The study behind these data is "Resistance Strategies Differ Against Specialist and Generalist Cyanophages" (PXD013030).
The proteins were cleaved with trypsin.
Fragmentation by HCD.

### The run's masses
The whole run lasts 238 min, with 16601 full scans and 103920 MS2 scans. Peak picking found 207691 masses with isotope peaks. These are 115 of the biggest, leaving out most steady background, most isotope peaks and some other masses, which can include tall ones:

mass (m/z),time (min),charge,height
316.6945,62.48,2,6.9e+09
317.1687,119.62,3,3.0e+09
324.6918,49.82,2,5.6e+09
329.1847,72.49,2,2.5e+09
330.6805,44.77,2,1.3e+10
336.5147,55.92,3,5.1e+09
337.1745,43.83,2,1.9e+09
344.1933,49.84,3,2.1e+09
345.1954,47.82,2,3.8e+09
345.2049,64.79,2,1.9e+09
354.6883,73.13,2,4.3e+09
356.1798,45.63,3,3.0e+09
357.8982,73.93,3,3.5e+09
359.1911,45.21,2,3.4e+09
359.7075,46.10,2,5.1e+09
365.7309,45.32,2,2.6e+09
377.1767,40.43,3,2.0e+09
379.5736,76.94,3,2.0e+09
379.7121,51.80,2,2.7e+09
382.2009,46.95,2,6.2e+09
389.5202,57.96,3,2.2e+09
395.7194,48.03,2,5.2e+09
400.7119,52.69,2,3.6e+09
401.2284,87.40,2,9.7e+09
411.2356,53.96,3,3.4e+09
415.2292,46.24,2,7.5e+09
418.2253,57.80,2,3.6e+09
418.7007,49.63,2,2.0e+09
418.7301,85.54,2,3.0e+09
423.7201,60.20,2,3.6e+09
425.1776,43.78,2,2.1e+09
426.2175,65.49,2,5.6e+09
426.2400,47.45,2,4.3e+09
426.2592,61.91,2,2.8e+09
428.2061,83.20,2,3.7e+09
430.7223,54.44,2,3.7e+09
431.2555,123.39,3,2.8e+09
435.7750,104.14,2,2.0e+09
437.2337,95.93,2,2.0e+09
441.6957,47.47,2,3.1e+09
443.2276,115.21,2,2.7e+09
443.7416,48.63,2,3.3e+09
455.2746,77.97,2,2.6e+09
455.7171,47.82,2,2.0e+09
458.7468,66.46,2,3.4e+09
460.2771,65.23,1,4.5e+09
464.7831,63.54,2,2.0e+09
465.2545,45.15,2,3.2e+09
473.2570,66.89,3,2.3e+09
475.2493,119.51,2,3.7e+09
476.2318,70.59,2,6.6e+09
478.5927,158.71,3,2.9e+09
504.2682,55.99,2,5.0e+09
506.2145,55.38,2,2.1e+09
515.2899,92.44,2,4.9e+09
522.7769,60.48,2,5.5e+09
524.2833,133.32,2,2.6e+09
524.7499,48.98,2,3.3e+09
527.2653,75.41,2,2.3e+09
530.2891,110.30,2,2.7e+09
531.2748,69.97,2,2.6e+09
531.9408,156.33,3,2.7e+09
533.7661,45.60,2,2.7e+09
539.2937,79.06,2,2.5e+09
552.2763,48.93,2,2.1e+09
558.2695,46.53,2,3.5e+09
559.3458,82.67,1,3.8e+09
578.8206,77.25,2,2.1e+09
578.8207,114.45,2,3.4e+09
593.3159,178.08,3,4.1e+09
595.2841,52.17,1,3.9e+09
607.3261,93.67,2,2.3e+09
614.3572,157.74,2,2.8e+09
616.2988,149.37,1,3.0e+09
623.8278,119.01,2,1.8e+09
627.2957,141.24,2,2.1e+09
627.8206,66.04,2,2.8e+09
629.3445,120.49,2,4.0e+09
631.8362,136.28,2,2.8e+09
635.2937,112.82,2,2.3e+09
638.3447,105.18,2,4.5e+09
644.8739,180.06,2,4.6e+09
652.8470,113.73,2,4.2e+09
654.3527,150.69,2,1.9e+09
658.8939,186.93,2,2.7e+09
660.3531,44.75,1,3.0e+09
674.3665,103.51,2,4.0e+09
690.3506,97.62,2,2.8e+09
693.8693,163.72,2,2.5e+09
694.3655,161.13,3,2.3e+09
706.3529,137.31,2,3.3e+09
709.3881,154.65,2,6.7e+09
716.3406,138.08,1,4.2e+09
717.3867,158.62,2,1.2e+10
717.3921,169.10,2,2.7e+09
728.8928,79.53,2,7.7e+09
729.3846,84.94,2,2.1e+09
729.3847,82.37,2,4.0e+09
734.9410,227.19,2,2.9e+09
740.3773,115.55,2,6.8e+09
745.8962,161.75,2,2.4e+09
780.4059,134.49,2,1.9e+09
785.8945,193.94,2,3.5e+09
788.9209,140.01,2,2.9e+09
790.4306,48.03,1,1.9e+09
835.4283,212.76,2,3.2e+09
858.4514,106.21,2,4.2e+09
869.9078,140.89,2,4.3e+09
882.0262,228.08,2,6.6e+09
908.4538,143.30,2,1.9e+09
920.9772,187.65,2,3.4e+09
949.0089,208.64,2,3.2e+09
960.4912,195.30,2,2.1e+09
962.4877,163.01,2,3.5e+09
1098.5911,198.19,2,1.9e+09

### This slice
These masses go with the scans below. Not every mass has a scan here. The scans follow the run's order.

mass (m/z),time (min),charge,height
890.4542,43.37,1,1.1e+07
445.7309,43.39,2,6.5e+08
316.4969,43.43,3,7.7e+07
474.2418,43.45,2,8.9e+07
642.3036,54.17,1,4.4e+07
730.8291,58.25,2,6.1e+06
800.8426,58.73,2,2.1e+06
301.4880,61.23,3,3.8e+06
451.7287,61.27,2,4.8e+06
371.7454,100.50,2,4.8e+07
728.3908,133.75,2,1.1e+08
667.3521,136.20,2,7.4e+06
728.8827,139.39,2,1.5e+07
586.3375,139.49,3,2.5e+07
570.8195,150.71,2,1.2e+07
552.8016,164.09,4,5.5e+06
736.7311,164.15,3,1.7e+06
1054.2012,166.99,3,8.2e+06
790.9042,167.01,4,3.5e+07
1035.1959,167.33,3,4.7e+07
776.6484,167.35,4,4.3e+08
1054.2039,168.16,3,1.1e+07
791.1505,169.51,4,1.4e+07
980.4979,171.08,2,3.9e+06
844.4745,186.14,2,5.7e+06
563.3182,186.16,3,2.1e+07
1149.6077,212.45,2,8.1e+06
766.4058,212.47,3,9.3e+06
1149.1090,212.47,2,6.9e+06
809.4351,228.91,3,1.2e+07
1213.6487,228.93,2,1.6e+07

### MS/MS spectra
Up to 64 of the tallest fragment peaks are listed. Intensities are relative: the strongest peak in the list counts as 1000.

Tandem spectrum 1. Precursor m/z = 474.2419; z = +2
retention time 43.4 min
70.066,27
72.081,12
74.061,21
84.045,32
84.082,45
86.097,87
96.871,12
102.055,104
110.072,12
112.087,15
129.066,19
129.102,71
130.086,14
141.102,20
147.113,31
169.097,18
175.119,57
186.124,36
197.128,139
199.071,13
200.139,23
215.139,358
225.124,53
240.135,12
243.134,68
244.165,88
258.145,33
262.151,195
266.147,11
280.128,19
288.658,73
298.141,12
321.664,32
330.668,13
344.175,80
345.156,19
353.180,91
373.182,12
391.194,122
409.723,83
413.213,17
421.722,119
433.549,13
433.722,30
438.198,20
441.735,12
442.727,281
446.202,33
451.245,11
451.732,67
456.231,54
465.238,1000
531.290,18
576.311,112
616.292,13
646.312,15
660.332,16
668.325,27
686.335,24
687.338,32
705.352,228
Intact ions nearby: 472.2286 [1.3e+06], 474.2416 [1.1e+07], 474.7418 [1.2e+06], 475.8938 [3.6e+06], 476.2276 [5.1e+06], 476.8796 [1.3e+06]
Assignments:
* 465.238 = prec-H2O++
* 215.139 = a2
* 705.352 = y5
* 262.151 = y2
* 391.194 = y3
* 576.311 = y4
* 102.055 = a1
* 353.180 = y5++
* 86.097 = L/I immonium
* 409.723 = y6++
* 344.175 = y5-H2O++
* 288.658 = y4++
* 243.134 = b2
* 175.119 = y1
* 225.124 = b2-H2O
* 687.338 = y5-H2O
* 84.045 = E-H2O immonium
* 668.325 = b5-H2O
* 686.335 = b5
* 112.087 = R-NH3 immonium
* 373.182 = y3-H2O
Interpretation: EIEK(+57.02)ESR (confidence 75%)

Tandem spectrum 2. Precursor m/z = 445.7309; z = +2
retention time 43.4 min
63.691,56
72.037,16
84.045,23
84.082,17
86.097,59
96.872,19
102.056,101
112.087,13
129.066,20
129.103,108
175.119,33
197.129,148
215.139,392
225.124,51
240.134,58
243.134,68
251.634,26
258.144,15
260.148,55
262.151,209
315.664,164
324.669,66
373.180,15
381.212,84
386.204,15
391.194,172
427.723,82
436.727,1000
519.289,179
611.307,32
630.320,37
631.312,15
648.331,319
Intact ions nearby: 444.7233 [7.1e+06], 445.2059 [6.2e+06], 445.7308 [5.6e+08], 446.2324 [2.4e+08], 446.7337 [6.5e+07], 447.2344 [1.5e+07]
Assignments:
* 436.727 = prec-H2O++
* 215.139 = a2
* 648.331 = y5
* 262.151 = y2
* 519.289 = y4
* 391.194 = y3
* 315.664 = y5-H2O++
* 102.056 = a1
* 381.212 = y6++
* 243.134 = b2
* 324.669 = y5++
* 86.097 = L/I immonium
* 240.134 = EK-H2O internal
* 260.148 = y4++
* 225.124 = b2-H2O
* 630.320 = y5-H2O
* 175.119 = y1
* 611.307 = b5-H2O
* 251.634 = y4-NH3++
* 84.045 = E-H2O immonium
* 84.082 = K-NH3 immonium
* 373.180 = y3-H2O
* 258.144 = EK internal
* 112.087 = R-NH3 immonium
Interpretation: EIEKESR (confidence 90%)

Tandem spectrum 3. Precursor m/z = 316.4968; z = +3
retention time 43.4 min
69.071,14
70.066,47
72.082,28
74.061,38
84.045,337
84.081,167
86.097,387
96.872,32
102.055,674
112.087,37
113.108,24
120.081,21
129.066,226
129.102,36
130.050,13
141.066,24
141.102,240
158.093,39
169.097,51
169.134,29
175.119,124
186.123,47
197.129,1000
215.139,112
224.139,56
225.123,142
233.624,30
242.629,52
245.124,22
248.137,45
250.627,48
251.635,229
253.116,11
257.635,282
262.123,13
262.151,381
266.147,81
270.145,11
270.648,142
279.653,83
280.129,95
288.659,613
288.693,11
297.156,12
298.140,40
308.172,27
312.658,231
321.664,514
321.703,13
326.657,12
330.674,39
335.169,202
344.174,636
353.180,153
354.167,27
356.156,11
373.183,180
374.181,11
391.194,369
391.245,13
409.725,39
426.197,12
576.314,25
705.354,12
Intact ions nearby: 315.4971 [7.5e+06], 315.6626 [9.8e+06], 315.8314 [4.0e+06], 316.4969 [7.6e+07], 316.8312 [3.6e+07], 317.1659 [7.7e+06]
Against scan 2, this peptide measures about 57.02 Da heavier. Shared peaks include that scan's y1, y2 and y3. Shifted by that mass, divided by the ion's charge: scan 2's y4 to 576.314, y4++ to 288.659, y5 to 705.354, y5++ to 353.180, y6++ to 409.725.
Assignments:
* 102.055 = a1
* 344.174 = y5-H2O++
* 288.659 = y4++
* 86.097 = L/I immonium
* 262.151 = y2
* 391.194 = y3
* 84.045 = E-H2O immonium
* 373.183 = y3-H2O
* 353.180 = y5++
* 225.123 = b2-H2O
* 175.119 = y1
* 215.139 = a2
* 279.653 = y4-H2O++
* 409.725 = y6++
* 158.093 = y1-NH3
* 112.087 = R-NH3 immonium
* 354.167 = b3-H2O
* 576.314 = y4
* 245.124 = y2-NH3
* 705.354 = y5
* 270.145 = b4-H2O++
Interpretation: EIEK(+57.02)ESR (confidence 75%)

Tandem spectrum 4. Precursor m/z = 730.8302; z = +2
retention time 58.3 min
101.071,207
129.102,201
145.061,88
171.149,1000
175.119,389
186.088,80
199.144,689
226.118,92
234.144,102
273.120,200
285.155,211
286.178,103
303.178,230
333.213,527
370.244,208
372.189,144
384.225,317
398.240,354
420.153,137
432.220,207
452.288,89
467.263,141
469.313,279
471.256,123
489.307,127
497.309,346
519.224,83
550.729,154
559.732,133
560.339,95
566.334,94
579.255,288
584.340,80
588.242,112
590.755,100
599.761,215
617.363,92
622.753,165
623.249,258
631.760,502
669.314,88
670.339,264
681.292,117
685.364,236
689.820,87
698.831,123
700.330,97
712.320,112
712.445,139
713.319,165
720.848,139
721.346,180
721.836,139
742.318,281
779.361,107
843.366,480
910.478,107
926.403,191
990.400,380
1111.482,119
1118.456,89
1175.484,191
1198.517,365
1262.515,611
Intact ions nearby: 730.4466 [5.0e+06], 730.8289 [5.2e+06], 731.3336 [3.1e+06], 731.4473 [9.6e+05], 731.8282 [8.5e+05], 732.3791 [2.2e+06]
Assignments:
* 171.149 = a2
* 199.144 = b2
* 1262.515 = y10
* 631.760 = y10++
* 843.366 = y6
* 175.119 = y1
* 990.400 = y7
* 1198.517 = y10-CH4SO
* 579.255 = y4
* 742.318 = y5
* 623.249 = y10-NH3++
* 303.178 = y2
* 599.761 = y10-CH4SO++
* 101.071 = Q immonium
* 432.220 = y3
* 273.120 = SGQ internal
* 926.403 = y7-CH4SO
* 1175.484 = y9
* 622.753 = y10-H2O++
* 550.729 = y8-H2O++
* 372.189 = VSGQ internal
* 420.153 = SGQM(+15.99) internal
* 559.732 = y8++
* 698.831 = prec-CH4SO++
* 471.256 = b5
* 1111.482 = y9-CH4SO
* 681.292 = y11++
* 588.242 = y9++
* 286.178 = b3
* 1118.456 = y8
* 145.061 = SG internal
* 186.088 = GQ internal
Interpretation: VVSGQM(+15.99)TYM(+15.99)EQR (confidence 99%)

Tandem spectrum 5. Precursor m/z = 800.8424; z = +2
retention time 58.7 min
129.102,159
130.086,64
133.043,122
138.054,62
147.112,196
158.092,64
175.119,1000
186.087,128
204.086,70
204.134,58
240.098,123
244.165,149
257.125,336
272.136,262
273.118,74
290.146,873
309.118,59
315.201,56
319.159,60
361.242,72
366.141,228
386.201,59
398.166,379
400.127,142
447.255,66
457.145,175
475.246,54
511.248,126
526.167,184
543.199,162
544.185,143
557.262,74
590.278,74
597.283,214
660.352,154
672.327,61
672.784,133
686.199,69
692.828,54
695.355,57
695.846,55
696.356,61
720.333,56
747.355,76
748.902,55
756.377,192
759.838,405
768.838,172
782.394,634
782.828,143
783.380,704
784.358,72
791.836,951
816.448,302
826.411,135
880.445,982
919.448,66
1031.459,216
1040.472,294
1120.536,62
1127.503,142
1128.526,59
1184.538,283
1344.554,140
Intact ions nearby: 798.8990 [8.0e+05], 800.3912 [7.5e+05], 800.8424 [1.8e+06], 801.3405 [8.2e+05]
Assignments:
* 880.445 = y8
* 791.836 = prec-H2O++
* 783.380 = y7
* 257.125 = b3
* 816.448 = y8-CH4SO
* 1040.472 = y9
* 1184.538 = y11
* 147.112 = y1
* 457.145 = b5-NH3
* 768.838 = prec-CH4SO++
* 543.199 = b6-H2O
* 129.102 = y1-H2O
* 544.185 = b6-NH3
* 1127.503 = y10
* 400.127 = b4-NH3
* 1344.554 = y12
* 672.784 = y12++
* 186.087 = b2
* 240.098 = b3-NH3
* 133.043 = C(cam) immonium
* 361.242 = y3
* 158.092 = a2
* 130.086 = y1-NH3
* 696.356 = y6
Interpretation: QGAC(+57.02)GSC(+57.02)PSSTM(+15.99)TLK (confidence 99%)

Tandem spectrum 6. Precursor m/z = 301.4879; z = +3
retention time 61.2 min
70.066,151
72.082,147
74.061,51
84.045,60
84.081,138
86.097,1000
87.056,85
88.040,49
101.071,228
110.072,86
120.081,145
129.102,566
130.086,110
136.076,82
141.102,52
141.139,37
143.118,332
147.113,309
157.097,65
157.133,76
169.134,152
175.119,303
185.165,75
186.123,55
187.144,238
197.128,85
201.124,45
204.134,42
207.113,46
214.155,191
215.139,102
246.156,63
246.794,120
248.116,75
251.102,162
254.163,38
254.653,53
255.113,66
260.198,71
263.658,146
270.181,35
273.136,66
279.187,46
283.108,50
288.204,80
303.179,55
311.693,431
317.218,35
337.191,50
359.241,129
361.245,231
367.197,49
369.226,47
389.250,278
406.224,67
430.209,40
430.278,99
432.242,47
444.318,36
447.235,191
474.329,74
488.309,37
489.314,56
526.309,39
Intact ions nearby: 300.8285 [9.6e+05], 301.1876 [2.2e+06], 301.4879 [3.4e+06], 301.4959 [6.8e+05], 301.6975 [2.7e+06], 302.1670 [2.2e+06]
Assignments:
* 86.097 = L/I immonium
* 175.119 = y1
* 389.250 = y3
* 263.658 = y4++
* 120.081 = F immonium
* 110.072 = H immonium
* 87.056 = a1
* 288.204 = y2
* 186.123 = y3-H2O++
* 254.653 = y4-H2O++
* 74.061 = T immonium
* 337.191 = y5++
* 88.040 = D immonium
* 526.309 = y4
Interpretation: NDFHTLR (confidence 98%)

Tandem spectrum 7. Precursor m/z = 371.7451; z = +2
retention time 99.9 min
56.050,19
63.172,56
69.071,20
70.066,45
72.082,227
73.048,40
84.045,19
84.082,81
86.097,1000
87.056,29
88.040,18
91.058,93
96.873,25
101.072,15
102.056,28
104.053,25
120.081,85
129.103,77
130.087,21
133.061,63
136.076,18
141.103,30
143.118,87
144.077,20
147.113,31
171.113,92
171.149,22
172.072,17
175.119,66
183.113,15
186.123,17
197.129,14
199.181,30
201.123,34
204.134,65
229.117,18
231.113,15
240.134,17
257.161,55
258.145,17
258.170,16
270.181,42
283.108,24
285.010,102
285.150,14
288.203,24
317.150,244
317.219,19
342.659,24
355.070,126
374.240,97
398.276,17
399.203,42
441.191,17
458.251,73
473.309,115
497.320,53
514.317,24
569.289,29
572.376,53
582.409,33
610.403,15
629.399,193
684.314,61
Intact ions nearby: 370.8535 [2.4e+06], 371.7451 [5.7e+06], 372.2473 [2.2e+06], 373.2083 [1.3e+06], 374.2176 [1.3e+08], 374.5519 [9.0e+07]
Assignments:
* 86.097 = L/I immonium
* 72.082 = V immonium
* 629.399 = y7
* 473.309 = y5
* 374.240 = y4
* 171.113 = b2
* 143.118 = a2
* 84.082 = K-NH3 immonium
* 129.103 = y1-H2O
* 204.134 = y2
* 572.376 = y6
* 270.181 = b3
* 147.113 = y1
* 130.087 = y1-NH3
* 317.219 = y3
* 186.123 = y2-H2O
Interpretation: LGVVGLGK (confidence 99%)

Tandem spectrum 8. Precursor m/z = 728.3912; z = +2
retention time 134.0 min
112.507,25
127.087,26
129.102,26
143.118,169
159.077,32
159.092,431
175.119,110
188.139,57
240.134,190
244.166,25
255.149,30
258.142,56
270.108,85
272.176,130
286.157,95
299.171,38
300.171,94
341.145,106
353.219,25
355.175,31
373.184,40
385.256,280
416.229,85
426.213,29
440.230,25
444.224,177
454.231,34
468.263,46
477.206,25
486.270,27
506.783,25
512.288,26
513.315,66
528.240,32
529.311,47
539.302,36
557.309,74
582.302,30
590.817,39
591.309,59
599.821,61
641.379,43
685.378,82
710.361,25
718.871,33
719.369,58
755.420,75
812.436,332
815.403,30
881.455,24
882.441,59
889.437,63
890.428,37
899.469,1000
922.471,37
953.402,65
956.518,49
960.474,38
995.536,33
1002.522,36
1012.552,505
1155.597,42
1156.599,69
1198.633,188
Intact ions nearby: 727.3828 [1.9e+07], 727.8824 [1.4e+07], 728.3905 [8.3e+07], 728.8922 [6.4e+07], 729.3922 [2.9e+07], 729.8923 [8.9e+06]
Assignments:
* 899.469 = y8
* 1012.552 = y9
* 159.092 = W immonium
* 812.436 = y7
* 385.256 = y3
* 240.134 = b3-H2O
* 1198.633 = y10
* 444.224 = b4
* 272.176 = WL-CO internal
* 175.119 = y1
* 286.157 = VW internal
* 300.171 = WL internal
* 416.229 = a4
* 755.420 = y6
* 557.309 = b5
* 513.315 = y4
* 599.821 = y10++
* 882.441 = y8-NH3
* 591.309 = y10-NH3++
* 258.142 = b3
* 529.311 = a5
* 641.379 = y5
* 590.817 = y10-H2O++
* 539.302 = b5-H2O
* 995.536 = y9-NH3
* 159.077 = b2
* 815.403 = b8
* 426.213 = b4-H2O
* 486.270 = SVWL internal
* 506.783 = y9++
* 881.455 = y8-H2O
Interpretation: ASVWLSGNQQPLR (confidence 98%)

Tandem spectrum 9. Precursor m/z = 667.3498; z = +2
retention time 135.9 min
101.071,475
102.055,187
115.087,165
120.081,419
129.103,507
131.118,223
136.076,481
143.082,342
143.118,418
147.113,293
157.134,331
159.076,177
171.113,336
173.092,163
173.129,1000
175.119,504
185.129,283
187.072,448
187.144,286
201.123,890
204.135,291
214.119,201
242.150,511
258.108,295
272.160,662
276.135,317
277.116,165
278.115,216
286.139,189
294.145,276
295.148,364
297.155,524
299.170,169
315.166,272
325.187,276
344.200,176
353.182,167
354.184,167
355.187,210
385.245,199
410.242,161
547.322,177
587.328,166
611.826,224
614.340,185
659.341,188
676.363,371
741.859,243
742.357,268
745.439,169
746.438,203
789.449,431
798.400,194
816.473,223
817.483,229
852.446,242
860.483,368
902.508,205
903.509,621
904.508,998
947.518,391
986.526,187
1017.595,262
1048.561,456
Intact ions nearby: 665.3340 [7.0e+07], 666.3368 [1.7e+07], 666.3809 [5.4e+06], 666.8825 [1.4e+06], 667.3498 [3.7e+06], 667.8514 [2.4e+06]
Assignments:
* 175.119 = y1
* 1048.561 = y10
* 187.072 = b2
* 789.449 = y7
* 947.518 = y9
* 676.363 = y6
* 860.483 = y8
* 286.139 = b3
* 659.341 = y6-NH3
* 102.055 = E immonium
* 547.322 = y5
* 159.076 = a2
Interpretation: GEVTSAIETSLAR (confidence 99%)

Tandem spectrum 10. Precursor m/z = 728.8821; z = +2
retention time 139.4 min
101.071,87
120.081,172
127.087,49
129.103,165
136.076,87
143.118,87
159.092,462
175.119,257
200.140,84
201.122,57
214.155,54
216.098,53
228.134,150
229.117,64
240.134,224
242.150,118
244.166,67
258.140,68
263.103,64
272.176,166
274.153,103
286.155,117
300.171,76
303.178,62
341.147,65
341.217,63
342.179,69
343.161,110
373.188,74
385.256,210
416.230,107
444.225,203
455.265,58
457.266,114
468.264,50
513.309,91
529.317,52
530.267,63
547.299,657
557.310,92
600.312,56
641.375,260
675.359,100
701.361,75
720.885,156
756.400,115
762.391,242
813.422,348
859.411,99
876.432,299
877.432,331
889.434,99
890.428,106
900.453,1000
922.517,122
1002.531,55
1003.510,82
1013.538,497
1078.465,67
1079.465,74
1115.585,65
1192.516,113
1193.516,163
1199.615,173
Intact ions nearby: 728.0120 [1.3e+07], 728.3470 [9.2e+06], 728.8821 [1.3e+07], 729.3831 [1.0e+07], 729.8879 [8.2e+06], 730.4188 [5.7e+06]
Compared with scan 8, this peptide measures about 0.98 Da heavier. Shared peaks include scan 8's b4, b5, y1, y3 and y5. Shifted by that mass: that scan's y6 to 756.400, y7 to 813.422, y8 to 900.453, y9 to 1013.538, y10 to 1199.615.
Assignments:
* 900.453 = y8
* 1013.538 = y9
* 159.092 = W immonium
* 813.422 = y7
* 641.375 = y5
* 175.119 = y1
* 240.134 = b3-H2O
* 385.256 = y3
* 444.225 = b4
* 1199.615 = y10
* 272.176 = WL-CO internal
* 286.155 = VW internal
* 756.400 = y6
* 416.230 = a4
* 557.310 = b5
* 101.071 = Q immonium
* 300.171 = WL internal
* 701.361 = b7
* 373.188 = SVW internal
* 201.122 = LS internal
* 600.312 = y10++
* 529.317 = a5
Interpretation: ASVWLSGN(+0.98)QQPLR (confidence 98%)

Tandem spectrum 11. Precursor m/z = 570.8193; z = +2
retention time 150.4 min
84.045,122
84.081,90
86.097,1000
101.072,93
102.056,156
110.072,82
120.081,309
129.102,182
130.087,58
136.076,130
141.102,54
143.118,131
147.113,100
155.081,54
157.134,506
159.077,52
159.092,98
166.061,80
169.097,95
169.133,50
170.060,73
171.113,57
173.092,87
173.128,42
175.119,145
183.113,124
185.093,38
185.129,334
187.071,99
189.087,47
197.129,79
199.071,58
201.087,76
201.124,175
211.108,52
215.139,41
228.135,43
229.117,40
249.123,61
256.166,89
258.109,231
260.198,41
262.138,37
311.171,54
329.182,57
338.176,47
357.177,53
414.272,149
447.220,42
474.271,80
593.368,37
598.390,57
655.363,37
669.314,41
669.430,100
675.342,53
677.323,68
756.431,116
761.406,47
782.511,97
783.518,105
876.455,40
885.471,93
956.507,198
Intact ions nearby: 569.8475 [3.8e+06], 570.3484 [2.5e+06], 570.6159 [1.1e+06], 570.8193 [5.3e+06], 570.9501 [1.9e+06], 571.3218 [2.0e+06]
Assignments:
* 86.097 = L/I immonium
* 157.134 = a2
* 185.129 = b2
* 956.507 = y8
* 129.102 = y1-H2O
* 102.056 = E immonium
* 136.076 = Y immonium
* 84.045 = E-H2O immonium
* 756.431 = y6
* 147.113 = y1
* 885.471 = y7
* 84.081 = K-NH3 immonium
* 256.166 = b3
* 130.087 = y1-NH3
* 260.198 = y2
* 593.368 = y5
Interpretation: ALAEYYAVLK (confidence 99%)

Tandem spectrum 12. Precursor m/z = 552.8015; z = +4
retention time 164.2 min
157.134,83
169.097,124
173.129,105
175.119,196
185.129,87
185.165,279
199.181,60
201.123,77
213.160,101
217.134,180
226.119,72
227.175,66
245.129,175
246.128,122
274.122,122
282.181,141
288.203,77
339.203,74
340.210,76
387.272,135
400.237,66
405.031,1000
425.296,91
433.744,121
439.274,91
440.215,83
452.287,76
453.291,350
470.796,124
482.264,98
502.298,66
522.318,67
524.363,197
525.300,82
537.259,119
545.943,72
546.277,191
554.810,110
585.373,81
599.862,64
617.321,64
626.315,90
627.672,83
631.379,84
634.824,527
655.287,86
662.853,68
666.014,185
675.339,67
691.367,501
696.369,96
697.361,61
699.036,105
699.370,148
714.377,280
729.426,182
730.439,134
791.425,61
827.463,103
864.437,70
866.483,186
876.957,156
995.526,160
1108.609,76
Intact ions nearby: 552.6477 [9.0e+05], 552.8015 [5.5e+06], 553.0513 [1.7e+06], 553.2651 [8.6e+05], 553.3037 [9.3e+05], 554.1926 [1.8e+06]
Assignments:
* 634.824 = y10++
* 691.367 = y11++
* 714.377 = b7
* 185.165 = a2
* 175.119 = y1
* 866.483 = y7
* 666.014 = y17+++
* 729.426 = y6
* 995.526 = y8
* 876.957 = y15++
* 699.370 = y18+++ isotope
* 387.272 = y3
* 274.122 = IC(+57.02) internal
* 246.128 = IC(+57.02)-CO internal
* 433.744 = y7++
* 554.810 = y9++
* 173.129 = SI-CO internal
* 699.036 = y18+++
* 827.463 = b8
* 213.160 = b2
* 696.369 = b7-H2O
* 626.315 = y10-NH3++
* 627.672 = y16+++
* 288.203 = y2
* 201.123 = SI internal
* 1108.609 = y9
* 662.853 = b12-H2O++
* 502.298 = y4
* 227.175 = II internal
* 791.425 = y13++
* 199.181 = II-CO internal
Interpretation: LVDKGNSIIC(+57.02)IEHNLDVIR (confidence 99%)

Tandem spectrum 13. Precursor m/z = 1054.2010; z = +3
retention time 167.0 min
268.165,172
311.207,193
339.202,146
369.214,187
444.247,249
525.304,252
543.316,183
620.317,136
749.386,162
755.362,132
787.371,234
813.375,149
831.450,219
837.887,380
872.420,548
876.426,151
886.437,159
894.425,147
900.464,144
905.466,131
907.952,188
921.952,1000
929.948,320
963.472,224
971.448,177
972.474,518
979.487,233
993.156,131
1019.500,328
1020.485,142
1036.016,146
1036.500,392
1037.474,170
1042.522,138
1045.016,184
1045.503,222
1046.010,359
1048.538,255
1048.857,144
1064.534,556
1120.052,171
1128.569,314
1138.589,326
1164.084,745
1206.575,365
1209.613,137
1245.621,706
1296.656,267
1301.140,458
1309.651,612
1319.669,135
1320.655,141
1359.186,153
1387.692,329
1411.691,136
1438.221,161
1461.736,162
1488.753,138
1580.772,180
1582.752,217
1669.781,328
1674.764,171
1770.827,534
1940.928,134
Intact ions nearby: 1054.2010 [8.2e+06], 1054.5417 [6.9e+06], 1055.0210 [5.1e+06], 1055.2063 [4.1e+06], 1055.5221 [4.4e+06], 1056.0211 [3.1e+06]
Assignments:
* 1164.084 = y21++
* 1245.621 = y22++
* 1309.651 = y23++
* 1064.534 = y19++
* 1770.827 = y15-NH3
* 1301.140 = y23-NH3++
* 837.887 = y14++
* 1387.692 = y25++
* 929.948 = y16++
* 1128.569 = y20++
* 1048.538 = prec-NH3+++
* 525.304 = b6-H2O
* 444.247 = b5
* 979.487 = y17++
* 831.450 = y6
* 369.214 = b4-H2O
* 543.316 = b6
* 268.165 = b3-H2O
* 1674.764 = y14
* 1120.052 = y20-NH3++
* 1438.221 = y26++
* 1359.186 = y24++
* 894.425 = y15++
* 1036.016 = y18++
* 1488.753 = y27++
* 1940.928 = y17-NH3
* 905.466 = b9
Interpretation: ALTTGVQYAQGLVALGGDDEQLEK(+57.02)DNNKR (confidence 30%); alternatively ALTTGVQYAQGLVALGGDDEQLEKDNNK(+57.02)R (confidence 30%); alternatively ALTTGVQYAQGLVALGGDDEQLEKD(+57.02)NNKR (confidence 10%)
These differ only in where the modification sits.

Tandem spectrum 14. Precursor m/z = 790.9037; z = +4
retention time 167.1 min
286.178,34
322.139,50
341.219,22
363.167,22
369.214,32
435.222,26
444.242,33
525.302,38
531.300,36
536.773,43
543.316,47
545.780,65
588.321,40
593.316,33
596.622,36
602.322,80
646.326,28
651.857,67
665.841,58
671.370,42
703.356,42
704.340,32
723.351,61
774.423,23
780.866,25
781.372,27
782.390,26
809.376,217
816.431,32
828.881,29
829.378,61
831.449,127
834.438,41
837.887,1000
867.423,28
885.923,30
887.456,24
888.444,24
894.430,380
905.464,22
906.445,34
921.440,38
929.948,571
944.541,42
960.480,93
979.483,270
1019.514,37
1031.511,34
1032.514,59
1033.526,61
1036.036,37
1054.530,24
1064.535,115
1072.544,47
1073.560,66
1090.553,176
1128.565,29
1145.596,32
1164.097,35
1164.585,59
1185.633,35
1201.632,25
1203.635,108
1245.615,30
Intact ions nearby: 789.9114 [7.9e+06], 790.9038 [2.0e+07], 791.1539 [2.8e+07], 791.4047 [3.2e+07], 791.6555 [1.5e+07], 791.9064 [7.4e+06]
Assignments:
* 837.887 = y14++
* 929.948 = y16++
* 894.430 = y15++
* 979.483 = y17++
* 809.376 = y13++
* 1090.553 = b11
* 831.449 = y6
* 1064.535 = y19++
* 1203.635 = b12
* 960.480 = y7
* 1073.560 = y8
* 829.378 = y14-NH3++
* 1033.526 = b10
* 723.351 = y11++
* 665.841 = y10++
* 1072.544 = b11-H2O
* 543.316 = b6
* 671.370 = b7
* 834.438 = b8
* 921.440 = y16-NH3++
* 525.302 = b6-H2O
* 1036.036 = y18++
* 531.300 = y4
* 596.622 = y15+++
* 1185.633 = b12-H2O
* 1164.097 = y21++
* 906.445 = y24+++
* 286.178 = b3
* 444.242 = b5
* 816.431 = b8-H2O
* 369.214 = b4-H2O
* 1245.615 = y22++
* 885.923 = y15-NH3++
* 1128.565 = y20++
* 828.881 = y14-H2O++
* 646.326 = y5
* 781.372 = y12++ isotope
* 780.866 = y12++
* 1201.632 = y9
* 887.456 = b9-H2O
* 888.444 = b9-NH3
* 363.167 = QYA internal
* 905.464 = b9
* 341.219 = GLVA internal
Interpretation: ALTTGVQYAQGLVALGGDDEQLEK(+57.02)DNNKR (confidence 40%); alternatively ALTTGVQYAQGLVALGGDDEQLEKDNNK(+57.02)R (confidence 15%); alternatively ALTTGVQYAQGLVALGGDDEQLE(+57.02)KDNNKR (confidence 15%)
These differ only in where the modification sits.

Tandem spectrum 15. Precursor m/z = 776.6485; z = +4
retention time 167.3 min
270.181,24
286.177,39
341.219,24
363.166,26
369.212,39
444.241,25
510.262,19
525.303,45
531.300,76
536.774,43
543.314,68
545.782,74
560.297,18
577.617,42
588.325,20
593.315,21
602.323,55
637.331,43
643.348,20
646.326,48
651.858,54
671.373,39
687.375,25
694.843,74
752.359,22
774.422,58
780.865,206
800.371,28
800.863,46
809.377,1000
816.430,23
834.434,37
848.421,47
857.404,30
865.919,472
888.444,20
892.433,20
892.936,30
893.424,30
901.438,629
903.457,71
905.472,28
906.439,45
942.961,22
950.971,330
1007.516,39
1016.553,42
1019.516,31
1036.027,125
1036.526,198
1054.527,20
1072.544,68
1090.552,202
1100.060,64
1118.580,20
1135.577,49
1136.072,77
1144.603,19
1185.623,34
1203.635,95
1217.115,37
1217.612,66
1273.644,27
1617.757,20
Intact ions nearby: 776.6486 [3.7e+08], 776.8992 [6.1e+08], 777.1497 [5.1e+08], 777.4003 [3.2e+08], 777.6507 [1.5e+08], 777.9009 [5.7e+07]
Assignments:
* 809.377 = y14++
* 901.438 = y16++
* 865.919 = y15++
* 950.971 = y17++
* 780.865 = y13++
* 1090.552 = b11
* 1036.526 = y19++ isotope
* 1036.027 = y19++
* 1203.635 = b12
* 1136.072 = y21++ isotope
* 531.300 = y4
* 694.843 = y11++
* 903.457 = y7
* 543.314 = b6
* 1072.544 = b11-H2O
* 1217.612 = y22++ isotope
* 1100.060 = y20++
* 774.422 = y6
* 1135.577 = y21++
* 646.326 = y5
* 800.863 = y14-NH3++
* 525.303 = b6-H2O
* 637.331 = y10++
* 577.617 = y15+++
* 1016.553 = y8
* 671.373 = b7
* 286.177 = b3
* 369.212 = b4-H2O
* 1007.516 = y18++
* 1217.115 = y22++
* 834.434 = b8
* 1185.623 = b12-H2O
* 892.936 = y16-NH3++
* 857.404 = y15-NH3++
* 905.472 = b9
* 800.371 = y14-H2O++
* 1273.644 = y10
* 363.166 = QYA internal
* 444.241 = b5
* 341.219 = GLVA internal
* 270.181 = GLV internal
* 816.430 = b8-H2O
* 752.359 = y12++
* 1617.757 = y14
* 892.433 = y16-H2O++
* 888.444 = b9-NH3
* 1144.603 = y9
Interpretation: ALTTGVQYAQGLVALGGDDEQLEKDNNKR (confidence 99%)

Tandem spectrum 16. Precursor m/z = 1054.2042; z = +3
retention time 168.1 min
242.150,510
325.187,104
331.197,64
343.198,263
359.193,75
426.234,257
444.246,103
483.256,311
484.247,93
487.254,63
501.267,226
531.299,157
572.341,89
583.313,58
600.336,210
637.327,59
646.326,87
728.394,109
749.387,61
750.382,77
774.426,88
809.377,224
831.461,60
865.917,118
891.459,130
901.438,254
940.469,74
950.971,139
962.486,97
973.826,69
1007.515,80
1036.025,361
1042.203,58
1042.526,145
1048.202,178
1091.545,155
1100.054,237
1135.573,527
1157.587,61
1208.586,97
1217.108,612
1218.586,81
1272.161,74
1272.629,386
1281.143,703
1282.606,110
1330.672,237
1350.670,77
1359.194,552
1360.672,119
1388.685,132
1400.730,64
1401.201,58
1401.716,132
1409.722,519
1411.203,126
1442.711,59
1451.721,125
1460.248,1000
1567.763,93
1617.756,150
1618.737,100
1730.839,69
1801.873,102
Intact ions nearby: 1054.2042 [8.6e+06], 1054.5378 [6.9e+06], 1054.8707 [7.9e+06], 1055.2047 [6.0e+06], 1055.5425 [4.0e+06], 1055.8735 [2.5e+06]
Against scan 15, the neutral mass is about 57.03 Da heavier. The peaks in common include scan 15's y15++, y16++, y17++, y18++, y19++, y20++, y21++ and y22++. Moved by the same mass: scan 15's b3 to 343.198, b5 to 501.267, b6 to 600.336, b7 to 728.394, b8 to 891.459.
Assignments:
* 1281.143 = y23++
* 1217.108 = y22++
* 1359.194 = y25++
* 1135.573 = y21++
* 1409.722 = y26++
* 242.150 = b2
* 1272.629 = y23-NH3++
* 1036.025 = y19++
* 483.256 = b5-H2O
* 343.198 = b3
* 426.234 = b4-H2O
* 901.438 = y16++
* 1330.672 = y24++
* 1100.054 = y20++
* 501.267 = b5
* 809.377 = y14++
* 600.336 = b6
* 1048.202 = prec-H2O+++
* 531.299 = y4
* 1091.545 = y20-NH3++
* 1617.756 = y14
* 950.971 = y17++
* 1388.685 = y11
* 891.459 = b8
* 1451.721 = y27-NH3++
* 865.917 = y15++
* 728.394 = b7
* 325.187 = b3-H2O
* 444.246 = b4
* 1801.873 = y16
* 1208.586 = y22-NH3++
* 962.486 = b9
* 572.341 = a6
* 774.426 = y6
* 646.326 = y5
* 1007.515 = y18++
* 1350.670 = y25-NH3++
* 359.193 = TTGV internal
* 1730.839 = y15
* 973.826 = y27+++
* 637.327 = y10++
* 1401.201 = y26-NH3++
Interpretation: (+57.02)-ALTTGVQYAQGLVALGGDDEQLEKDNNKR (confidence 70%)

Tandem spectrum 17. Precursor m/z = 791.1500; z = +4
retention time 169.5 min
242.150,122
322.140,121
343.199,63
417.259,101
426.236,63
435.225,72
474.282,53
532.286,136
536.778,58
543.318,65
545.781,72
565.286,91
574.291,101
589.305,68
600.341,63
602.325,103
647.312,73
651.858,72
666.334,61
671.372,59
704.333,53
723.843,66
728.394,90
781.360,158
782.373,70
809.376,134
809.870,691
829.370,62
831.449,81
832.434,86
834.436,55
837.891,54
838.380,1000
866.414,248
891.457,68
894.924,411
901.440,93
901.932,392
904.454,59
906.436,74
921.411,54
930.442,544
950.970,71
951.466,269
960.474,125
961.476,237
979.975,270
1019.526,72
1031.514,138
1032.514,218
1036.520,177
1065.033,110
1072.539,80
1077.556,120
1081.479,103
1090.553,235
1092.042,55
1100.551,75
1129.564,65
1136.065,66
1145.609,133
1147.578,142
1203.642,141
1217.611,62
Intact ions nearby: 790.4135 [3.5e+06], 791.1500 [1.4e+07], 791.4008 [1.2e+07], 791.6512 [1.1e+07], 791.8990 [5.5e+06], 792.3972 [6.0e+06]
Assignments: none
Interpretation: not identified

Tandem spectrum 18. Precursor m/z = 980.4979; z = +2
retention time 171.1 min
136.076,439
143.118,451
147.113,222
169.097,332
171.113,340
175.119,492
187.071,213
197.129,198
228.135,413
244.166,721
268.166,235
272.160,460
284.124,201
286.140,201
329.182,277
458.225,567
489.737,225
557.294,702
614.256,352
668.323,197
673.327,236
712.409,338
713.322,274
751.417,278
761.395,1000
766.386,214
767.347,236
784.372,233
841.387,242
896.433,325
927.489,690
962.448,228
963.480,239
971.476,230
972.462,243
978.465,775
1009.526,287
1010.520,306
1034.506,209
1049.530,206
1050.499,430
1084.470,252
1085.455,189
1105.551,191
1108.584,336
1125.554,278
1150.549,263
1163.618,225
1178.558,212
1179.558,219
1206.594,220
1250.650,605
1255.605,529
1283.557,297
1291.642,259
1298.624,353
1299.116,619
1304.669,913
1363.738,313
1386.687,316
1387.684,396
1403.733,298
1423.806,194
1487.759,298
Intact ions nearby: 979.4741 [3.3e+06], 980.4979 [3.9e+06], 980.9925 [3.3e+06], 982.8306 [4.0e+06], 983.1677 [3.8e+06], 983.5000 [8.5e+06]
Assignments:
* 175.119 = y1
* 963.480 = y9
* 1206.594 = y12
* 187.071 = b2
* 1034.506 = y10
* 1105.551 = y11
Interpretation: ADAAPLTLTAASGSLSLEDR via the M+1 peak (confidence 70%)

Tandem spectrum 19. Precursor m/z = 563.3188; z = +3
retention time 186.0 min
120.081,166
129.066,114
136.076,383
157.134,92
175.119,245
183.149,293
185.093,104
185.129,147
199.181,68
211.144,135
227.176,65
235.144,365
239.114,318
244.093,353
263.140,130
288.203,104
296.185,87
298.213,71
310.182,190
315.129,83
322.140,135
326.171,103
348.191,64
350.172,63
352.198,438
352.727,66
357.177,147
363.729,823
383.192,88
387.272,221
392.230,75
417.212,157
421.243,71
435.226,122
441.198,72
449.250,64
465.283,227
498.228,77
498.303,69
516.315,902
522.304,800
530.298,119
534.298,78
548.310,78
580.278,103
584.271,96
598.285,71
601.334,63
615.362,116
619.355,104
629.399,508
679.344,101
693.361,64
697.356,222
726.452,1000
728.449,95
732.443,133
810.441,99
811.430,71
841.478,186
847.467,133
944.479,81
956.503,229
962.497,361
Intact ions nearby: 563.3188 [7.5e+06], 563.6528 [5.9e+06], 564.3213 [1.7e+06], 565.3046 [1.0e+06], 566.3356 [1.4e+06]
Assignments:
* 726.452 = y6
* 516.315 = y4
* 363.729 = y6++
* 522.304 = b5
* 629.399 = y5
* 352.198 = b3
* 962.497 = b9
* 239.114 = b2
* 183.149 = PL-CO internal
* 175.119 = y1
* 956.503 = y8
* 465.283 = b4
* 387.272 = y3
* 310.182 = b6++
* 841.478 = y7
* 211.144 = PL internal
* 732.443 = b7
* 847.467 = b8
* 288.203 = y2
* 619.355 = b6
* 326.171 = PLD internal
* 383.192 = GPLD internal
* 944.479 = b9-H2O
* 441.198 = PLDD internal
* 421.243 = y7++
* 498.303 = y4-H2O
* 199.181 = LL-CO internal
* 227.176 = LL internal
Interpretation: THLLGPLDDPIEVLR (confidence 99%)

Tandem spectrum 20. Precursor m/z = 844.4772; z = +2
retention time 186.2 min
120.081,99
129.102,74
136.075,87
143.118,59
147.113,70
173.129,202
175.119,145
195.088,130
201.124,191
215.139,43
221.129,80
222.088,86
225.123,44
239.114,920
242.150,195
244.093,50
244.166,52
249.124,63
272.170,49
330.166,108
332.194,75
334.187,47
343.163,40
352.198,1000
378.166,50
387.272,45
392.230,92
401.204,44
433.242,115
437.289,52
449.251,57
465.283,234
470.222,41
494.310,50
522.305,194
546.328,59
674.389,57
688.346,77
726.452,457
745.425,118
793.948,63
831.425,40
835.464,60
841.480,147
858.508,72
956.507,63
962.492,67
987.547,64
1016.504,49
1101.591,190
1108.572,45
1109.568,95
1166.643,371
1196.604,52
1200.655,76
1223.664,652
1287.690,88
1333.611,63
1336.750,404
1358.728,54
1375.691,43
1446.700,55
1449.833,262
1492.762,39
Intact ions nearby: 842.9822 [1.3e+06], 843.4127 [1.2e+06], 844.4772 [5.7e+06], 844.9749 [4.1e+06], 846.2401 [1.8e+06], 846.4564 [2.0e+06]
The same neutral mass as scan 19, at another charge and at about the same time. Recurring here: that scan's b4, b5, b9, y1, y3, y6, y7 and y8.
Assignments:
* 352.198 = b3
* 239.114 = b2
* 1223.664 = y11
* 726.452 = y6
* 1336.750 = y12
* 1166.643 = y10
* 1449.833 = y13
* 465.283 = b4
* 522.305 = b5
* 841.480 = y7
* 175.119 = y1
* 962.492 = b9
* 956.507 = y8
* 793.948 = y14++
* 835.464 = prec-H2O++
* 437.289 = a4
* 494.310 = a5
* 334.187 = b3-H2O
* 387.272 = y3
Interpretation: THLLGPLDDPIEVLR (confidence 99%)

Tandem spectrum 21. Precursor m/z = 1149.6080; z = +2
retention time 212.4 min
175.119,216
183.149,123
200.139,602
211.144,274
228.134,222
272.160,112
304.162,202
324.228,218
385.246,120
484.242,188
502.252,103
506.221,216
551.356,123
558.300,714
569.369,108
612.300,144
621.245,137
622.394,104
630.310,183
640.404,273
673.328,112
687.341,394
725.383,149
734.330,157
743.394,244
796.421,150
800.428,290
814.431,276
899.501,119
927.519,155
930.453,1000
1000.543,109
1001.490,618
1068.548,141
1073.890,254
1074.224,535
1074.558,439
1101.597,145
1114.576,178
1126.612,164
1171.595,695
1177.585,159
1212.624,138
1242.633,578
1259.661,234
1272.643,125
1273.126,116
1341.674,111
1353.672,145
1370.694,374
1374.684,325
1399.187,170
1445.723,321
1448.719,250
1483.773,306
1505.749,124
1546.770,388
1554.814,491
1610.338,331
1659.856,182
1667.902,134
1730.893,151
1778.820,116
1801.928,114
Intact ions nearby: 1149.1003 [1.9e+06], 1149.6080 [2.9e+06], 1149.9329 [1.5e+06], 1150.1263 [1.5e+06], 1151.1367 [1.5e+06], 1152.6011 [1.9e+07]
Assignments:
* 930.453 = y8
* 1171.595 = y11
* 1001.490 = y9
* 1242.633 = y12
* 1554.814 = y15
* 1370.694 = y13
* 1483.773 = y14
* 814.431 = b8
* 743.394 = b7
* 506.221 = y4
* 175.119 = y1
* 304.162 = y2
* 484.242 = b5-H2O
* 630.310 = b6
* 1114.576 = y10
* 1126.612 = b11
* 734.330 = y6
* 927.519 = b9
* 796.421 = b8-H2O
* 725.383 = b7-H2O
* 1353.672 = y13-NH3
* 612.300 = b6-H2O
* 621.245 = y5
* 1667.902 = y16
* 502.252 = b5
Interpretation: SLETAQIALQAGLAPVLDSDER via the M+1 peak (confidence 99%)

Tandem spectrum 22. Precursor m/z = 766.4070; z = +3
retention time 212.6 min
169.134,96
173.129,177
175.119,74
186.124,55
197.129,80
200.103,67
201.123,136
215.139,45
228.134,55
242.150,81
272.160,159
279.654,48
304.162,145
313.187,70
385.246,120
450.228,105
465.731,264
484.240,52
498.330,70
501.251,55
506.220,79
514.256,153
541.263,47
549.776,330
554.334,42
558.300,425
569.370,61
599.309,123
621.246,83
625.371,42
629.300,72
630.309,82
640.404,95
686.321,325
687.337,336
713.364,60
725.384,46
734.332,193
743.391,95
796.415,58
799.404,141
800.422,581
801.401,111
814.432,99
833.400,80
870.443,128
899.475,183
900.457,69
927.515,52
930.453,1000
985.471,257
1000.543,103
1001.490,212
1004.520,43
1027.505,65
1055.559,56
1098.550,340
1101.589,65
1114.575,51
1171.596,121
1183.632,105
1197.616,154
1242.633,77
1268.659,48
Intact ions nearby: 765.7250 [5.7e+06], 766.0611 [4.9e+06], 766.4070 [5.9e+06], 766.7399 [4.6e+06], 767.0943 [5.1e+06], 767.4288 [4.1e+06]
Assignments:
* 930.453 = y8
* 465.731 = y8++
* 1001.490 = y9
* 734.332 = y6
* 173.129 = a2
* 304.162 = y2
* 201.123 = b2
* 1171.596 = y11
* 1183.632 = b12
* 814.432 = b8
* 743.391 = b7
* 621.246 = y5
* 630.309 = b6
* 242.150 = AGL internal
* 833.400 = y7
* 506.220 = y4
* 1242.633 = y12
* 175.119 = y1
* 313.187 = AQI internal
* 796.415 = b8-H2O
* 501.251 = y9++
* 484.240 = b5-H2O
* 927.515 = b9
* 1114.575 = y10
* 725.384 = b7-H2O
Interpretation: SLETAQIALQAGLAPVLDSDER (confidence 99%)

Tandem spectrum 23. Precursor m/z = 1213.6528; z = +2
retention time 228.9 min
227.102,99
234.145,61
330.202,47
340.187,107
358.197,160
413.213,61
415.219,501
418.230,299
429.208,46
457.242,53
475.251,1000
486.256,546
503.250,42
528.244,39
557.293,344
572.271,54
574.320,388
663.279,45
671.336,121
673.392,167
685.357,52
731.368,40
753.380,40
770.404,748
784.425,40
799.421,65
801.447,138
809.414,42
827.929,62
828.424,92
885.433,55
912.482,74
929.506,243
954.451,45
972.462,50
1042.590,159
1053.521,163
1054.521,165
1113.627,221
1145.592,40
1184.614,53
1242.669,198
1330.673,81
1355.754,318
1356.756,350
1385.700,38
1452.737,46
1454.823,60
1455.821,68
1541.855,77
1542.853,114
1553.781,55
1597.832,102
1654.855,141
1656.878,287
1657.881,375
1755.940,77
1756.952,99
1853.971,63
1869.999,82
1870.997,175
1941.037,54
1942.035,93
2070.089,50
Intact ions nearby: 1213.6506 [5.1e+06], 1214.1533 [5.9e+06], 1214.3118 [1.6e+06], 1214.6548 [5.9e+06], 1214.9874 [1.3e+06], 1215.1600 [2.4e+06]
Assignments:
* 475.251 = y5
* 770.404 = b8
* 486.256 = b5
* 415.219 = b4
* 574.320 = y6
* 1657.881 = y16 isotope
* 1356.756 = y13 isotope
* 557.293 = b6
* 1355.754 = y13
* 418.230 = y4
* 1656.878 = y16
* 929.506 = y9
* 1113.627 = y11
* 1242.669 = y12
* 1870.997 = y18 isotope
* 673.392 = y7
* 1054.521 = b11-H2O isotope
* 1053.521 = b11-H2O
* 358.197 = b3
* 1042.590 = y10
* 801.447 = y8
* 671.336 = b7
* 1542.853 = y15 isotope
* 340.187 = b3-H2O
* 1756.952 = y17 isotope
* 227.102 = b2-H2O
* 1942.035 = y19 isotope
* 1869.999 = y18
* 1541.855 = y15
* 1755.940 = y17
* 912.482 = y9-NH3
* 1455.821 = y14 isotope
* 234.145 = y2
* 1454.823 = y14
* 885.433 = b9
* 1941.037 = y19
* 1184.614 = b12
* 457.242 = y5-H2O
* 972.462 = b10
* 330.202 = a3
* 954.451 = b10-H2O
* 784.425 = y8-NH3
* 753.380 = b8-NH3
Interpretation: (+42.01)-TTLGAANVDSVLEAIQQVVGPSSK (confidence 90%)

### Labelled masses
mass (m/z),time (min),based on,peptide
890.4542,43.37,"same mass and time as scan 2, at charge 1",EIEKESR
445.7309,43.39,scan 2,EIEKESR
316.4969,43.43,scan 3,EIEK(+57.02)ESR (uncertain)
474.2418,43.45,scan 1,EIEK(+57.02)ESR (uncertain)
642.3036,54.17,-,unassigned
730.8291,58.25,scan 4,VVSGQM(+15.99)TYM(+15.99)EQR
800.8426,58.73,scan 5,QGAC(+57.02)GSC(+57.02)PSSTM(+15.99)TLK
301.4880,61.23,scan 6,NDFHTLR
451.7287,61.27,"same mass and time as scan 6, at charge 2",NDFHTLR
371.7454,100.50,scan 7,LGVVGLGK
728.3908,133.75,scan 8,ASVWLSGNQQPLR
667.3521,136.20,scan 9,GEVTSAIETSLAR
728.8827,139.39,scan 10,ASVWLSGN(+0.98)QQPLR
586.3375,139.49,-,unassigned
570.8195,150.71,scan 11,ALAEYYAVLK
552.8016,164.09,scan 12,LVDKGNSIIC(+57.02)IEHNLDVIR
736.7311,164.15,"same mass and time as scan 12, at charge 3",LVDKGNSIIC(+57.02)IEHNLDVIR
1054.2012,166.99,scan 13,ALTTGVQYAQGLVALGGDDEQLEK(+57.02)DNNKR (only a guess)
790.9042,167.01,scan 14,ALTTGVQYAQGLVALGGDDEQLEK(+57.02)DNNKR (only a guess)
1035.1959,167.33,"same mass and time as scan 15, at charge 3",ALTTGVQYAQGLVALGGDDEQLEKDNNKR
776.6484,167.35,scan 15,ALTTGVQYAQGLVALGGDDEQLEKDNNKR
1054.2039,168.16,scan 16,(+57.02)-ALTTGVQYAQGLVALGGDDEQLEKDNNKR (uncertain)
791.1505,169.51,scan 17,unassigned
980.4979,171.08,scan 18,ADAAPLTLTAASGSLSLEDR via the M+1 peak (uncertain)
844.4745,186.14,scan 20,THLLGPLDDPIEVLR
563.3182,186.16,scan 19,THLLGPLDDPIEVLR
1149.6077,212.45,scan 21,SLETAQIALQAGLAPVLDSDER via the M+1 peak
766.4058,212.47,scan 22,SLETAQIALQAGLAPVLDSDER
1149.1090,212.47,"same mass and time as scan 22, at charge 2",SLETAQIALQAGLAPVLDSDER
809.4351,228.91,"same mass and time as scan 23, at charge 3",(+42.01)-TTLGAANVDSVLEAIQQVVGPSSK
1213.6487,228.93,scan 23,(+42.01)-TTLGAANVDSVLEAIQQVVGPSSK